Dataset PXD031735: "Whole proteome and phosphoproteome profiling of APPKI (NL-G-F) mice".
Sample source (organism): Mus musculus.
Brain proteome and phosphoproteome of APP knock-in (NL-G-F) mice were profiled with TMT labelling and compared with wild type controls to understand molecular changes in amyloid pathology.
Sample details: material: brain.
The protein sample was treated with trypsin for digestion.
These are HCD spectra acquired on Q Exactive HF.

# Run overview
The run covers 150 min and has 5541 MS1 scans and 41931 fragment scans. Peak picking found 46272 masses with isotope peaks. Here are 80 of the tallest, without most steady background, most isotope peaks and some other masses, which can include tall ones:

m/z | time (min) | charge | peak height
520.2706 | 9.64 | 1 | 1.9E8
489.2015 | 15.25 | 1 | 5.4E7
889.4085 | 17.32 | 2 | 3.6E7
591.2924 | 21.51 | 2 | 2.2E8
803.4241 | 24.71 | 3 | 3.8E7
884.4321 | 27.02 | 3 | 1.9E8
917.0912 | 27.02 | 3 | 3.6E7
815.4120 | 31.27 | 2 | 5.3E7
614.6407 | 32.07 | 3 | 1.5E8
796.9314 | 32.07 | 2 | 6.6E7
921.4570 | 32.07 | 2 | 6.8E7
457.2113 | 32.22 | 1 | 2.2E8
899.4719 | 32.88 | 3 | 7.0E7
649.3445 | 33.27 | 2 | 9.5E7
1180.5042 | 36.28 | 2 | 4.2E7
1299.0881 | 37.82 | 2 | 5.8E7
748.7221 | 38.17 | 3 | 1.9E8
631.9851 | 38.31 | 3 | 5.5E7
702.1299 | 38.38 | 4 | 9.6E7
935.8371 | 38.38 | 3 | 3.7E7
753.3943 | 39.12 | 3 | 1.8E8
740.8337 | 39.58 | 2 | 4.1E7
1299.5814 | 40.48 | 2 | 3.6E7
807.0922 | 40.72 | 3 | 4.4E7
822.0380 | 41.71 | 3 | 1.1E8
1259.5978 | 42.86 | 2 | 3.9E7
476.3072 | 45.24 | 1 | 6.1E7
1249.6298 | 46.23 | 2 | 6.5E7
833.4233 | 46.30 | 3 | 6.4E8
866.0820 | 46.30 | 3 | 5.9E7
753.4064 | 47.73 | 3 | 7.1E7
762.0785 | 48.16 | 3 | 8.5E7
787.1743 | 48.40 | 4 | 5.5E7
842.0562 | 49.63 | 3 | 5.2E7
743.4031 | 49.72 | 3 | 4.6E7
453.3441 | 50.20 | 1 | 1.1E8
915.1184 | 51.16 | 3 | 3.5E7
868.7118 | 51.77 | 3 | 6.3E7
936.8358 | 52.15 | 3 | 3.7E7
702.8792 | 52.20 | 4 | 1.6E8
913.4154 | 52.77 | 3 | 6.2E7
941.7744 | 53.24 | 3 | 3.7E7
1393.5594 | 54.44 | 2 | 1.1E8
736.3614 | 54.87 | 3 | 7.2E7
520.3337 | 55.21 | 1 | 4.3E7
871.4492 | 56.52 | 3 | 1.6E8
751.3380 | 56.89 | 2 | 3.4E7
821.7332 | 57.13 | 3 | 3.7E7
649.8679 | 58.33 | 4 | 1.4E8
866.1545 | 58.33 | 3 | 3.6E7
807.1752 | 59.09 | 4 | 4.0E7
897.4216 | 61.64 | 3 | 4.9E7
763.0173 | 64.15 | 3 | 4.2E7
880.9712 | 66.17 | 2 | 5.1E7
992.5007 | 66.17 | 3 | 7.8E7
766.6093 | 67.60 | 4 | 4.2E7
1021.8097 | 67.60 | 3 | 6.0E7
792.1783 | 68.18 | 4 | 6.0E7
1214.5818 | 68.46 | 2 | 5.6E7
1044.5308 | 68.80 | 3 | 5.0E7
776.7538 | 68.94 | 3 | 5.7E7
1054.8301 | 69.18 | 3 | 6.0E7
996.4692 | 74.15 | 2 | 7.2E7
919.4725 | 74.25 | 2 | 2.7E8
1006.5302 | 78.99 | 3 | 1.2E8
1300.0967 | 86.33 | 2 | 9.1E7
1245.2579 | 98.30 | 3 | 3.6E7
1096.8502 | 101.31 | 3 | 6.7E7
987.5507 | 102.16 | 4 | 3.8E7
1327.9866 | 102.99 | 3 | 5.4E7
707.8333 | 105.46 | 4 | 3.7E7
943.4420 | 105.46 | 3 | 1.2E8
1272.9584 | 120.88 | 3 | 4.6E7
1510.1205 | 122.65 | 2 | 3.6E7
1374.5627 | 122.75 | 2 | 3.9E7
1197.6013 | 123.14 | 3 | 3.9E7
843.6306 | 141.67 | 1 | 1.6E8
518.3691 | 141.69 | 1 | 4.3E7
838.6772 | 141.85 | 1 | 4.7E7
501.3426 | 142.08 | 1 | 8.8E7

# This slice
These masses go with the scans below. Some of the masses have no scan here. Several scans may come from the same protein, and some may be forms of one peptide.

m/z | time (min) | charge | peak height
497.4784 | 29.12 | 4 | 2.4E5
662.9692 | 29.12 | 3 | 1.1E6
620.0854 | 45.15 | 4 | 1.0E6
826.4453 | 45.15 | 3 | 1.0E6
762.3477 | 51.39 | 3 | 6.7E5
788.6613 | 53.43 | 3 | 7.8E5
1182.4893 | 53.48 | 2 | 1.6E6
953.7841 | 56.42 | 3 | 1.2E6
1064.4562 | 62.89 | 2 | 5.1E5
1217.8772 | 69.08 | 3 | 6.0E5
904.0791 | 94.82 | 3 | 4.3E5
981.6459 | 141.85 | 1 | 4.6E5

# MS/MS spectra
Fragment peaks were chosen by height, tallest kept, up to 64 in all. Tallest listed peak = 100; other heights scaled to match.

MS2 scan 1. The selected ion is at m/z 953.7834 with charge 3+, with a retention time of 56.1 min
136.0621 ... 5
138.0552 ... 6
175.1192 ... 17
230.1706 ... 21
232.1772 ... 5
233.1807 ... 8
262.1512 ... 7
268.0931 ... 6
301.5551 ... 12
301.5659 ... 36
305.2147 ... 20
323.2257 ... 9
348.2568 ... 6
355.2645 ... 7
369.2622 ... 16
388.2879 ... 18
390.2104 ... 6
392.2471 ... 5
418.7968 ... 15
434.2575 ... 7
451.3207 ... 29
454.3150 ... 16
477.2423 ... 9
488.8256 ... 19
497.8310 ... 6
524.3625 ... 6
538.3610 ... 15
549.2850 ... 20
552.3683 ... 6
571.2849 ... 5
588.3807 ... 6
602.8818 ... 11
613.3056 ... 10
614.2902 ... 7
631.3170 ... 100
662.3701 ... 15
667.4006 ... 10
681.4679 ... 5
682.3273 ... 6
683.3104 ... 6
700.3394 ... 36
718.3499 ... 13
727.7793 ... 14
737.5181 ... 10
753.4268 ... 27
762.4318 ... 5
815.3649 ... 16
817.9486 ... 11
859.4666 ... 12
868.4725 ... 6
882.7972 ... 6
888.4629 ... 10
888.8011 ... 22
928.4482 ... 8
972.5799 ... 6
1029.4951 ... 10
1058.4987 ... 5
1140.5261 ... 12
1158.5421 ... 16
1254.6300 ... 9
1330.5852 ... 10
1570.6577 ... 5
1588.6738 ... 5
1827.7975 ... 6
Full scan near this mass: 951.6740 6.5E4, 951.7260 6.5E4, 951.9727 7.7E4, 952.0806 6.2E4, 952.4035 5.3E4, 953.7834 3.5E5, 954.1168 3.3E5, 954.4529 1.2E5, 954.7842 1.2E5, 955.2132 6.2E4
Peak labels: y1 175.1192 | y2 262.1512 | y3 390.2104 | y4 477.2423 | y6 631.3170 | b1 737.5181 | b1 2+ 369.2622 | b2 2+ 418.7968 | b3 2+ 454.3150 | y6-H2O 613.3056 | y6-NH3 614.2902 | y7-H3PO4 700.3394 | y8-H3PO4 815.3649 | y9-H3PO4 928.4482 | y10-H3PO4 1029.4951 | y11-H3PO4 1158.5421 | y13-H3PO4 1330.5852 | y15-H3PO4 1588.6738 | b4-H3PO4 2+ 488.8256 | b5-H3PO4 2+ 538.3610 | b6-H3PO4 2+ 602.8818 | b7-H3PO4 2+ 667.4006 | b9-H3PO4 2+ 753.4268 | b10-H3PO4 2+ 817.9486 | b11-H3PO4 2+ 868.4725 | whole tag 305.2147
Match: (tmtpro)-K(tmtpro)VAS(ph)VEEGDETLDS(ph)PGSQSR
Probability: 0.99
Protein: 1-phosphatidylinositol 4,5-bisphosphate phosphodiesterase eta-2 (Plch2, A2AP18)

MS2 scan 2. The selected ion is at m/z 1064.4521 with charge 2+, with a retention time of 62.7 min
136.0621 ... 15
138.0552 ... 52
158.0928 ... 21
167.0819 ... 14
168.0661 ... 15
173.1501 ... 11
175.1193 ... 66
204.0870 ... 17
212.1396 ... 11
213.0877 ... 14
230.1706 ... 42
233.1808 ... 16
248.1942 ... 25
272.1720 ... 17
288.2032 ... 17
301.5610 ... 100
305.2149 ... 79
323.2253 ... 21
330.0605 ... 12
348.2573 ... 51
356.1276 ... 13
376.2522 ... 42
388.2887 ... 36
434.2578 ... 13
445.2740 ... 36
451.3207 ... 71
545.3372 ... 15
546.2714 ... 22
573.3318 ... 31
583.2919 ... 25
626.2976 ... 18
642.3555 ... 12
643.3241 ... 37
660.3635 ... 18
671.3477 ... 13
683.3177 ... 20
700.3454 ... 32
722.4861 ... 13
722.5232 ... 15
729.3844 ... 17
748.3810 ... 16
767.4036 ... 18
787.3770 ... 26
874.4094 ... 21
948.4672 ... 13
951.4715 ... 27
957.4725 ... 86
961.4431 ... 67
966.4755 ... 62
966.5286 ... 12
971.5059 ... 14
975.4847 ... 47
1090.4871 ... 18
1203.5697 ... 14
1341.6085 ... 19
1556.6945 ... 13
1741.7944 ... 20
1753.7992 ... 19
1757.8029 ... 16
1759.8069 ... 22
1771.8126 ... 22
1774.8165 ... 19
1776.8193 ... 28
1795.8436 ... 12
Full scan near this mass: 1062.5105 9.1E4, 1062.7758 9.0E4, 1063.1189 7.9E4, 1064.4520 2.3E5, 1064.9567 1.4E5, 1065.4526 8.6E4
Peak labels: y1 175.1193 | y2 288.2032 | y4 546.2714 | y5 643.3241 | y6 700.3454 | y7 787.3770 | y8 874.4094 | y9 961.4431 | y10 1090.4871 | y11 1203.5697 | b1 376.2522 | y1-NH3 158.0928 | y5-NH3 626.2976 | y6-NH3 683.3177 | b2-H3PO4 445.2740 | b3-H3PO4 573.3318 | b4-H3PO4 660.3635 | a1 348.2573 | internal-PPC[+58.0055] 356.1276 | whole tag 305.2149
Match: [+304.2071]-AS[+79.9663]QSS[+79.9663]LESSSGPPC[+58.0055]IR
Probability: 0.75
Close rivals: [+304.2071]-ASQS[+79.9663]S[+79.9663]LESSSGPPC[+58.0055]IR, probability 0.10; none of these, probability 0.15
The doubt is over which residue is modified.
Protein: Regulating synaptic membrane exocytosis protein 1 (Rims1, Q99NE5)

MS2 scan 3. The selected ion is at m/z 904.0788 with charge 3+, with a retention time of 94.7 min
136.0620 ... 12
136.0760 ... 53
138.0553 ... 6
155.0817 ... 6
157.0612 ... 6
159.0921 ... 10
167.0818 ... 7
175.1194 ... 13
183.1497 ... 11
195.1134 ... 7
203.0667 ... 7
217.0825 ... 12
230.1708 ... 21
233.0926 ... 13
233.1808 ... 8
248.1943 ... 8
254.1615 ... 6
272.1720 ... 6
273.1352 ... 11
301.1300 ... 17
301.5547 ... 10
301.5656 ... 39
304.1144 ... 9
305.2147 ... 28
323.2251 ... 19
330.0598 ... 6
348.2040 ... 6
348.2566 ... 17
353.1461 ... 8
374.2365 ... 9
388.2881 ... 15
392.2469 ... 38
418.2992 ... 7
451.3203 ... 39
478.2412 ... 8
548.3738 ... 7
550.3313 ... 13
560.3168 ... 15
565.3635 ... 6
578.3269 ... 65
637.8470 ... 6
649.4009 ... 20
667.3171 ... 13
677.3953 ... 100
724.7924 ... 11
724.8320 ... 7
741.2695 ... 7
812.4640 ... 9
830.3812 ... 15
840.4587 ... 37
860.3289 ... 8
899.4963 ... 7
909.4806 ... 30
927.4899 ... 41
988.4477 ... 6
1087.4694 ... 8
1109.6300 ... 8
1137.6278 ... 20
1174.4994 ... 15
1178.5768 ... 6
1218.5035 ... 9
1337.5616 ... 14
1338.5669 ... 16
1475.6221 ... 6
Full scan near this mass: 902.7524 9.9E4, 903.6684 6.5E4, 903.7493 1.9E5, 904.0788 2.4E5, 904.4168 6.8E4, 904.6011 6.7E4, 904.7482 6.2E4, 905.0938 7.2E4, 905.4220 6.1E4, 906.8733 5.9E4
Peak labels: b1 392.2469 | b2 578.3269 | b3 677.3953 | b4 840.4587 | b5 927.4899 | b7 1137.6278 | b8 2+ 637.8470 | y2-H2O 217.0825 | y3-H2O 304.1144 | y9-H3PO4 860.3289 | y11-H3PO4 1087.4694 | y12-H3PO4 1174.4994 | y13-H3PO4 1337.5616 | b2-H2O 560.3168 | b5-H2O 909.4806 | a2 550.3313 | a3 649.4009 | a4 812.4640 | a5 899.4963 | a7 1109.6300 | internal-SD 203.0667 | internal-RP 254.1615 | internal-HY-CO 273.1352 | internal-HY 301.1300 | internal-PLH 348.2040 | internal-YSAR 478.2412 | imm. Y 136.0760 | imm. W 159.0921 | whole tag 305.2147 | y13-H3PO4 iso1 1338.5669
Match: (tmtpro)-SWVYSPLHYSARPAS(ph)DGESDT via the M+1 peak
Probability: 0.75
Close rivals: (tmtpro)-SWVYSPLHYSARPASDGES(ph)DT via the M+1 peak, probability 0.10; (tmtpro)-SWVYSPLHYS(ph)ARPASDGESDT via the M+1 peak, probability 0.10
The doubt is over which residue is modified.
Protein: Phosphatidylinositol 4-phosphate 5-kinase type-1 gamma (Pip5k1c, O70161)

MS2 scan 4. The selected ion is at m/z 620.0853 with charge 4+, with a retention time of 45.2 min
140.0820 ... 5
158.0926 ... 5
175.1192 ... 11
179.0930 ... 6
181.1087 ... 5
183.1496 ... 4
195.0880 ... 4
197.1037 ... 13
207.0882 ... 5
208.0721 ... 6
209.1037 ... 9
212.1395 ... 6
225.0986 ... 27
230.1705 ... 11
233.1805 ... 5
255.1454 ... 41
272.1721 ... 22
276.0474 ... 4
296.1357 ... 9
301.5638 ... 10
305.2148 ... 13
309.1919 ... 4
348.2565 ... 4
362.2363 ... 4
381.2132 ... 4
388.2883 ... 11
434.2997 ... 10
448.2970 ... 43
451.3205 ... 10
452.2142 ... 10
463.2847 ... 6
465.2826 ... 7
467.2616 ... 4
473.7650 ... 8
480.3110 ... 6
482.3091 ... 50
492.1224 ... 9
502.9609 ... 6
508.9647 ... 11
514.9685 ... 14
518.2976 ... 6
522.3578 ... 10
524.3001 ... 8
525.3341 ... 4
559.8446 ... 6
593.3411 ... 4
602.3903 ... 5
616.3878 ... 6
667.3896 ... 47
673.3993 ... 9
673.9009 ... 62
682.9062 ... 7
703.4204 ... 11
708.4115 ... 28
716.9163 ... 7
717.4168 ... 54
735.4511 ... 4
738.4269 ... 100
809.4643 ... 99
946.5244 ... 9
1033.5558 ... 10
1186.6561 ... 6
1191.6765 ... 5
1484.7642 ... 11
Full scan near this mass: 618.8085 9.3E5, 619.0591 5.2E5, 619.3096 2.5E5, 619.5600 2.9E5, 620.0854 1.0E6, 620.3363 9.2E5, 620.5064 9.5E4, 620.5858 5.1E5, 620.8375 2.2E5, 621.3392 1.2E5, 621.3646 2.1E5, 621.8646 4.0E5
Peak labels: y1 175.1192 | y2 272.1721 | y4 482.3091 | y6 667.3896 | y7 738.4269 | y8 809.4643 | y9 946.5244 | y9 2+ 473.7650 | y10 1033.5558 | b1 362.2363 | b2 463.2847 | b3 2+ 448.2970 | b5 2+ 525.3341 | y1-NH3 158.0926 | y2-NH3 255.1454 | y4-NH3 465.2826 | y5-NH3 593.3411 | y15-H3PO4 1484.7642 | b6-H3PO4 2+ 559.8446 | b7-H3PO4 2+ 616.3878 | b8-H3PO4 2+ 673.9009 | b9-H3PO4 2+ 717.4168 | internal-HA-CO 181.1087 | internal-SH-CO 197.1037 | internal-SH-H2O 207.0882 | internal-HA 209.1037 | internal-SH 225.0986 | internal-SHA 296.1357 | whole tag 305.2148
Match: (tmtpro)-GTK(tmtpro)PGS(ph)LDSHAAGQPLPR
Probability: 0.99
Protein: 1-phosphatidylinositol 4,5-bisphosphate phosphodiesterase eta-2 (Plch2, A2AP18)

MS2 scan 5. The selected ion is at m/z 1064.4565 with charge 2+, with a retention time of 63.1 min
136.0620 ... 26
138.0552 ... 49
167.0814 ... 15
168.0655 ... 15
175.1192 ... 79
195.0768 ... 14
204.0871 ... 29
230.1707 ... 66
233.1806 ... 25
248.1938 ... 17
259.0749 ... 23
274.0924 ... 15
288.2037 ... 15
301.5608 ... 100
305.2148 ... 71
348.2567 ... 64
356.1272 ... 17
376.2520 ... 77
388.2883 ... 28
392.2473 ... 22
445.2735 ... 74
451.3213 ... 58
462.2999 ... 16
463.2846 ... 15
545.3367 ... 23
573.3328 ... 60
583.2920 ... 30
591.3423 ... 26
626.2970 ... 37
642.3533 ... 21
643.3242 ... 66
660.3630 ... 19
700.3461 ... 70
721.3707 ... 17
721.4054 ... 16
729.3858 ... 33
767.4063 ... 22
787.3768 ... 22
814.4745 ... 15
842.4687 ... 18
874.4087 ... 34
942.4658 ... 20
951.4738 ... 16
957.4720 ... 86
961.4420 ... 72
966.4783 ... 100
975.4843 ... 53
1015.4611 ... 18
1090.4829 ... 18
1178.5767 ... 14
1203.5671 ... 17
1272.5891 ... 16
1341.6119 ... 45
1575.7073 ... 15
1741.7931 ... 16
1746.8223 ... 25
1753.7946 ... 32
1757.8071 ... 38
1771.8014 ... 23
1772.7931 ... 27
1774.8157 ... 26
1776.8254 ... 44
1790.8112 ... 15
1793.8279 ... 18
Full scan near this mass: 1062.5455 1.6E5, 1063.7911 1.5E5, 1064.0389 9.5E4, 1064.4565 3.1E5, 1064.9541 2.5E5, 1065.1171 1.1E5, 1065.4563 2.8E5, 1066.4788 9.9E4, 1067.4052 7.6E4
Peak labels: y1 175.1192 | y2 288.2037 | y5 643.3242 | y6 700.3461 | y7 787.3768 | y8 874.4087 | y9 961.4420 | y10 1090.4829 | y11 1203.5671 | b1 376.2520 | b2 463.2846 | b3 591.3423 | y5-NH3 626.2970 | y12-H3PO4 1272.5891 | b2-H2O 445.2735 | b3-H2O 573.3328 | b4-H3PO4 660.3630 | a1 348.2567 | precursor-H3PO4 2+ 1015.4611 | internal-PPC[+58.0055] 356.1272 | whole tag 305.2148
Match: [+304.2071]-ASQS[+79.9663]S[+79.9663]LESSSGPPC[+58.0055]IR
Probability: 0.90
Protein: Regulating synaptic membrane exocytosis protein 1 (Rims1, Q99NE5)

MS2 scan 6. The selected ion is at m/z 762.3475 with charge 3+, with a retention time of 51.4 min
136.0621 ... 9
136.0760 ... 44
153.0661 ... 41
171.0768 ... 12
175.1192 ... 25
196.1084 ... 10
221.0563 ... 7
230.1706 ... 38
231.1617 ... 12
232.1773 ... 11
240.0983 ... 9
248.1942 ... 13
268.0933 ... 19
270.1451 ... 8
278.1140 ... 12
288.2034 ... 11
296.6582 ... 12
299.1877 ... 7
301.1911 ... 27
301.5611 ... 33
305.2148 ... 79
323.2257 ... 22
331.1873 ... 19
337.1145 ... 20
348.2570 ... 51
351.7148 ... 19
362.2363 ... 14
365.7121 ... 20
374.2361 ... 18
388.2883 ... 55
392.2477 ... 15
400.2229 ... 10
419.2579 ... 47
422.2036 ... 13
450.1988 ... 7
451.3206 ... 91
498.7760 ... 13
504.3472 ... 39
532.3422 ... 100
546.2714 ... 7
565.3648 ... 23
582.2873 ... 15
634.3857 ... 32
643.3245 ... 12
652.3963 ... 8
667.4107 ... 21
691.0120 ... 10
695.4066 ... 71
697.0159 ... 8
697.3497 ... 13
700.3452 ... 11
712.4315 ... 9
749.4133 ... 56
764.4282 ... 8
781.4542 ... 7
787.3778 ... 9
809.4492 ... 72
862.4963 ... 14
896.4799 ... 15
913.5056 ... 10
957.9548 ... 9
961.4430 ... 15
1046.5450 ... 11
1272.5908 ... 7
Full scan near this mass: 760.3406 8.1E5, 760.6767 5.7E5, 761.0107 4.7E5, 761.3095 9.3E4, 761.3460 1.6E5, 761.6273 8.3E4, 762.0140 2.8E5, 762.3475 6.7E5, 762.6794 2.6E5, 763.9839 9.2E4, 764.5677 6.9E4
Peak labels: y1 175.1192 | y2 288.2034 | y4 546.2714 | y5 643.3245 | y6 700.3452 | y7 787.3778 | y9 961.4430 | b1 2+ 231.1617 | y12-H3PO4 1272.5908 | b3-H3PO4 2+ 301.1911 | whole tag 305.2148
Match: [+304.2071]-RAS[+79.9663]QSS[+79.9663]LESSSGPPC[+58.0055]IR via the M+1 peak
Probability: 0.55
Close rivals: [+304.2071]-RAS[+79.9663]QS[+79.9663]SLESSSGPPC[+58.0055]IR via the M+1 peak, probability 0.10; [+304.2071]-RASQS[+79.9663]S[+79.9663]LESSSGPPC[+58.0055]IR via the M+1 peak, probability 0.05; none of these, probability 0.30
The doubt is over which residue is modified.
Protein: Regulating synaptic membrane exocytosis protein 1 (Rims1, Q99NE5), if the peptide is right

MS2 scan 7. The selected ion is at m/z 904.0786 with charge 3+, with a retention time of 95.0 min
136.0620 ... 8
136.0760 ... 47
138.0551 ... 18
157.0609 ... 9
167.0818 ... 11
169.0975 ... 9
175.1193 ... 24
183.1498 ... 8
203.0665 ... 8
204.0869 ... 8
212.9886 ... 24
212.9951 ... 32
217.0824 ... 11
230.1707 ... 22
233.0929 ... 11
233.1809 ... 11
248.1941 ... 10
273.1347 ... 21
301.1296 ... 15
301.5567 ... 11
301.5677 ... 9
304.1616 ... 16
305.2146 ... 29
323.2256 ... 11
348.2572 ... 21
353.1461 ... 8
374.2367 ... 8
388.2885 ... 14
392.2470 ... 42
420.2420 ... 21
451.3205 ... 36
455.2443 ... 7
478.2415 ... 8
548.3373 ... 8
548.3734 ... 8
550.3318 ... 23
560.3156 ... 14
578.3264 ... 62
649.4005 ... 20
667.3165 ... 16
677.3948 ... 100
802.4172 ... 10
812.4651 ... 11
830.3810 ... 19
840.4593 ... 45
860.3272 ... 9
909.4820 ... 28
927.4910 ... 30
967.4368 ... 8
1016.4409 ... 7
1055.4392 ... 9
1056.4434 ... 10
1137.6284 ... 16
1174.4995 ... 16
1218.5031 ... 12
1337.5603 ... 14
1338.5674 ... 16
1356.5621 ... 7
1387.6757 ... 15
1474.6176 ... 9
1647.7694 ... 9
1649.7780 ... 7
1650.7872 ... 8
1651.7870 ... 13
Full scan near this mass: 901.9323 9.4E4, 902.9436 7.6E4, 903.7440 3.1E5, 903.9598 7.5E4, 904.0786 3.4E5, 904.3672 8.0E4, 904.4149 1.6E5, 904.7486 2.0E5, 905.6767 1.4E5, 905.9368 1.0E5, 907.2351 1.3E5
Peak labels: b1 392.2470 | b2 578.3264 | b3 677.3948 | b4 840.4593 | b5 927.4910 | b7 1137.6284 | y2-H2O 217.0824 | y9-H3PO4 860.3272 | y12-H3PO4 1174.4995 | y13-H3PO4 1337.5603 | y14-H3PO4 1474.6176 | b2-H2O 560.3156 | b5-H2O 909.4820 | a2 550.3318 | a3 649.4005 | a4 812.4651 | internal-PA 169.0975 | internal-SD 203.0665 | internal-HY-CO 273.1347 | internal-HY 301.1296 | internal-YSAR 478.2415 | imm. Y 136.0760 | whole tag 305.2146 | y13-H3PO4 iso1 1338.5674
Match: (tmtpro)-SWVYSPLHYSARPAS(ph)DGESDT via the M+1 peak
Probability: 0.65
Close rivals: (tmtpro)-SWVYSPLHYS(ph)ARPASDGESDT via the M+1 peak, probability 0.20; (tmtpro)-SWVYSPLHYSARPASDGES(ph)DT via the M+1 peak, probability 0.10
The doubt is over which residue is modified.
Protein: Phosphatidylinositol 4-phosphate 5-kinase type-1 gamma (Pip5k1c, O70161)

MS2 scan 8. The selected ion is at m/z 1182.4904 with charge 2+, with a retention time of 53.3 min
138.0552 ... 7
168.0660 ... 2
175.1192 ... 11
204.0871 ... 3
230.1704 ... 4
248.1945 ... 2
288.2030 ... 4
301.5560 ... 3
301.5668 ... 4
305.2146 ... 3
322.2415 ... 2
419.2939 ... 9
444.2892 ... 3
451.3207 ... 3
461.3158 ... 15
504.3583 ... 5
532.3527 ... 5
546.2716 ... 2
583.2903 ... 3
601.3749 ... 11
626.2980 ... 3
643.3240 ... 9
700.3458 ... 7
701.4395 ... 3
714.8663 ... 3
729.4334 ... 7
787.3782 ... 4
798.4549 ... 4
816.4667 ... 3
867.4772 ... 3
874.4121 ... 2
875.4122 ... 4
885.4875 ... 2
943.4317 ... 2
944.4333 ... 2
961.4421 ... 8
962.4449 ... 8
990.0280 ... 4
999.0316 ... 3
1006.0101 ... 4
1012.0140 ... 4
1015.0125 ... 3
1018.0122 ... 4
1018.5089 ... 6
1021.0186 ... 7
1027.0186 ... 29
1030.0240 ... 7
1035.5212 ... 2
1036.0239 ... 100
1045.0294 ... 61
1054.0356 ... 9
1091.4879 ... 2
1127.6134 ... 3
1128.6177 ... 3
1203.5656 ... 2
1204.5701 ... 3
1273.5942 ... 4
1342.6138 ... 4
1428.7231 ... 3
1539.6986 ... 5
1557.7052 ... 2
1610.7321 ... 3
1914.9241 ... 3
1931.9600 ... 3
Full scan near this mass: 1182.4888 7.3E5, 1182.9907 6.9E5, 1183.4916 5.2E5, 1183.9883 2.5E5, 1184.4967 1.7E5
Compared with scan 5, the neutral mass is about 236.07 Da heavier. Recurring here: that scan's y1, y2, y5, y6, y7, y8, y9 and y11.
Peak labels: y1 175.1192 | y2 288.2030 | y4 546.2716 | y5 643.3240 | y6 700.3458 | y7 787.3782 | y8 874.4121 | y9 961.4421 | y11 1203.5656 | b1 461.3158 | b2 532.3527 | y5-NH3 626.2980 | y9-H2O 943.4317 | b3-H3PO4 601.3749 | b4-H3PO4 729.4334 | a2 504.3583 | whole tag 305.2146 | y9-H2O iso1 944.4333 | y9 iso1 962.4449
Match: [+304.2071]-RAS[+79.9663]QS[+79.9663]S[+79.9663]LESSSGPPC[+58.0055]IR
Probability: 0.75
Close rivals: [+304.2071]-RAS[+79.9663]QSS[+79.9663]LES[+79.9663]SSGPPC[+58.0055]IR, probability 0.10; none of these, probability 0.15
The doubt is over which residue is modified.
Protein: Regulating synaptic membrane exocytosis protein 1 (Rims1, Q99NE5)

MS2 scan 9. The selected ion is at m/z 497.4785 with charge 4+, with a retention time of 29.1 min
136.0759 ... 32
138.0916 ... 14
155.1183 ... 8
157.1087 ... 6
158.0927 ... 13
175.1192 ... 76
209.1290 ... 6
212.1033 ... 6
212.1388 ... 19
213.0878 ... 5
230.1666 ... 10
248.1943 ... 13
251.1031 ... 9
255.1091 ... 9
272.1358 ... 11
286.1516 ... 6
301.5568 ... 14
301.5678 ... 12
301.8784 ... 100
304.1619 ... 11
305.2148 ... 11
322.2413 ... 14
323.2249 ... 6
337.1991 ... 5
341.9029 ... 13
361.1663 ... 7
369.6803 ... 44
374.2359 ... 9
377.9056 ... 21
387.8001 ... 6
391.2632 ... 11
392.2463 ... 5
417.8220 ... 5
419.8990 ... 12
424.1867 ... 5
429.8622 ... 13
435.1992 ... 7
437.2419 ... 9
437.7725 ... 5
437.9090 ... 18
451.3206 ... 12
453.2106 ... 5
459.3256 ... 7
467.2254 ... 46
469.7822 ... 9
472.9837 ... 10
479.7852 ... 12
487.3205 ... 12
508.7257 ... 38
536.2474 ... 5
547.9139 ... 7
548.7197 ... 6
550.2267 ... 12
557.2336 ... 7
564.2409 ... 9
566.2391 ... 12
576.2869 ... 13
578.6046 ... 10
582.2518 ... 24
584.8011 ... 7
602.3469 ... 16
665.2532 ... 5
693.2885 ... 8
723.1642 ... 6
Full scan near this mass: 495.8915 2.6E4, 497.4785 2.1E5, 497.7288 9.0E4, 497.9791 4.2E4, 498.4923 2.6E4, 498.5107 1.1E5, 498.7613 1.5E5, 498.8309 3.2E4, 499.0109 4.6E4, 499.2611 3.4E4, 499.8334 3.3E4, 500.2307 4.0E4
Peak labels: y1 175.1192 | y2 304.1619 | y3 467.2254 | y4 582.2518 | y5 2+ 369.6803 | y7 2+ 508.7257 | y8 2+ 566.2391 | y9 3+ 429.8622 | y1-H2O 157.1087 | y1-NH3 158.0927 | y2-H2O 286.1516 | y4-H2O 564.2409 | y5-NH3 2+ 361.1663 | y8-H2O 2+ 557.2336 | y10-NH3 2+ 693.2885 | b2-H3PO4 487.3205 | b3-H3PO4 602.3469 | b5-H3PO4 2+ 437.2419 | b7-H3PO4 2+ 576.2869 | precursor-H3PO4 4+ 472.9837 | internal-DR 272.1358 | internal-RDY 435.1992 | internal-DRDY 550.2267 | imm. Y 136.0759 | whole tag 305.2148
Match: (tmtpro)-S(ph)IDRDYDRDYER
Probability: 0.99
Protein: Tight junction protein 2 (Tjp2, Q9Z0U1)

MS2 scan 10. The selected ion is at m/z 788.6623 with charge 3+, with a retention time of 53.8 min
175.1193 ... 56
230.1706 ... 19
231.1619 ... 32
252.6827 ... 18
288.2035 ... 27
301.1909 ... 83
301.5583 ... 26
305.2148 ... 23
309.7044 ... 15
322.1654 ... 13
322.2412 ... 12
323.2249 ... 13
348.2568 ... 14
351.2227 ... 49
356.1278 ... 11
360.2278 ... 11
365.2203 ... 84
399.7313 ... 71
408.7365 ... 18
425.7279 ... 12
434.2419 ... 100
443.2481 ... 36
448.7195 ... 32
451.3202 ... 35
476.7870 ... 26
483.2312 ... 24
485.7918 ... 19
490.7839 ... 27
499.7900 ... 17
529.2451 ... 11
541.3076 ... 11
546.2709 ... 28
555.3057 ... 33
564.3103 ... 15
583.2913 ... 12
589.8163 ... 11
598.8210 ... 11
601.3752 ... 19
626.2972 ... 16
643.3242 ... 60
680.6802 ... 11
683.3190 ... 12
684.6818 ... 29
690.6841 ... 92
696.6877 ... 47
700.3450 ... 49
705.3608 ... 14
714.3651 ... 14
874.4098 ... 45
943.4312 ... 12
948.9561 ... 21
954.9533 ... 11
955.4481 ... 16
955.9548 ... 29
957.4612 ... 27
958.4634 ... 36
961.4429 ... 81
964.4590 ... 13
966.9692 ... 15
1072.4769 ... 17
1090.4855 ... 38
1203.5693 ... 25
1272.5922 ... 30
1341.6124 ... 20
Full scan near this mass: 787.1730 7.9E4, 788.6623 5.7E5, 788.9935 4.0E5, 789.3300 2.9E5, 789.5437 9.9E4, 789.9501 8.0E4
Against scan 5, this peptide measures about 236.07 Da heavier. The peaks in common include scan 5's y1, y2, y5, y6, y8, y9, y10 and y11.
Peak labels: y1 175.1193 | y2 288.2035 | y4 546.2709 | y5 643.3242 | y5 2+ 322.1654 | y6 700.3450 | y8 874.4098 | y9 961.4429 | y10 1090.4855 | y11 1203.5693 | b1 2+ 231.1619 | y4-NH3 529.2451 | y5-NH3 626.2972 | y6-NH3 683.3190 | y9-H2O 943.4312 | y10-H2O 1072.4769 | y12-H3PO4 1272.5922 | b3-H3PO4 601.3752 | b3-H3PO4 2+ 301.1909 | b4-H3PO4 2+ 365.2203 | b5-H3PO4 2+ 448.7195 | internal-PPC[+58.0055] 356.1278 | whole tag 305.2148
Match: [+304.2071]-RAS[+79.9663]QS[+79.9663]S[+79.9663]LESSSGPPC[+58.0055]IR
Probability: 0.90
Protein: Regulating synaptic membrane exocytosis protein 1 (Rims1, Q99NE5)

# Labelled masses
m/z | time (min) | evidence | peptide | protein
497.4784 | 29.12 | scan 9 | (tmtpro)-S(ph)IDRDYDRDYER | Tjp2
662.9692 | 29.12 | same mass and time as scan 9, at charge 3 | (tmtpro)-S(ph)IDRDYDRDYER | Tjp2
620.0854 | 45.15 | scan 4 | (tmtpro)-GTK(tmtpro)PGS(ph)LDSHAAGQPLPR | Plch2
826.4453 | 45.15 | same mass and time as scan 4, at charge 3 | (tmtpro)-GTK(tmtpro)PGS(ph)LDSHAAGQPLPR | Plch2
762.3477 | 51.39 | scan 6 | [+304.2071]-RAS[+79.9663]QSS[+79.9663]LESSSGPPC[+58.0055]IR via the M+1 peak (uncertain) | Rims1, if the peptide is right
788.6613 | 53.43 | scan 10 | [+304.2071]-RAS[+79.9663]QS[+79.9663]S[+79.9663]LESSSGPPC[+58.0055]IR | Rims1
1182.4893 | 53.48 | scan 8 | [+304.2071]-RAS[+79.9663]QS[+79.9663]S[+79.9663]LESSSGPPC[+58.0055]IR (site uncertain) | Rims1
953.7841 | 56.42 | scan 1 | (tmtpro)-K(tmtpro)VAS(ph)VEEGDETLDS(ph)PGSQSR | Plch2
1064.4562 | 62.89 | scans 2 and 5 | [+304.2071]-ASQS[+79.9663]S[+79.9663]LESSSGPPC[+58.0055]IR | Rims1
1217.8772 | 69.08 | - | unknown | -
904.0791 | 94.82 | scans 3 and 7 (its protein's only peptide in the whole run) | (tmtpro)-SWVYSPLHYSARPAS(ph)DGESDT via the M+1 peak (site uncertain) | Pip5k1c (rests on one peptide)
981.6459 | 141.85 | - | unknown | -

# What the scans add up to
- Scans 1 and 4: 2 peptides of 1-phosphatidylinositol 4,5-bisphosphate phosphodiesterase eta-2 (Plch2, A2AP18). These scans cover residues 673-692 and 982-999 of its 1501 residues.
- Scans 2, 5, 8 and 10: 2 peptides of Regulating synaptic membrane exocytosis protein 1 (Rims1, Q99NE5). These scans cover residues 1446-1462 of its 1463 residues. Scan 6 may belong here too.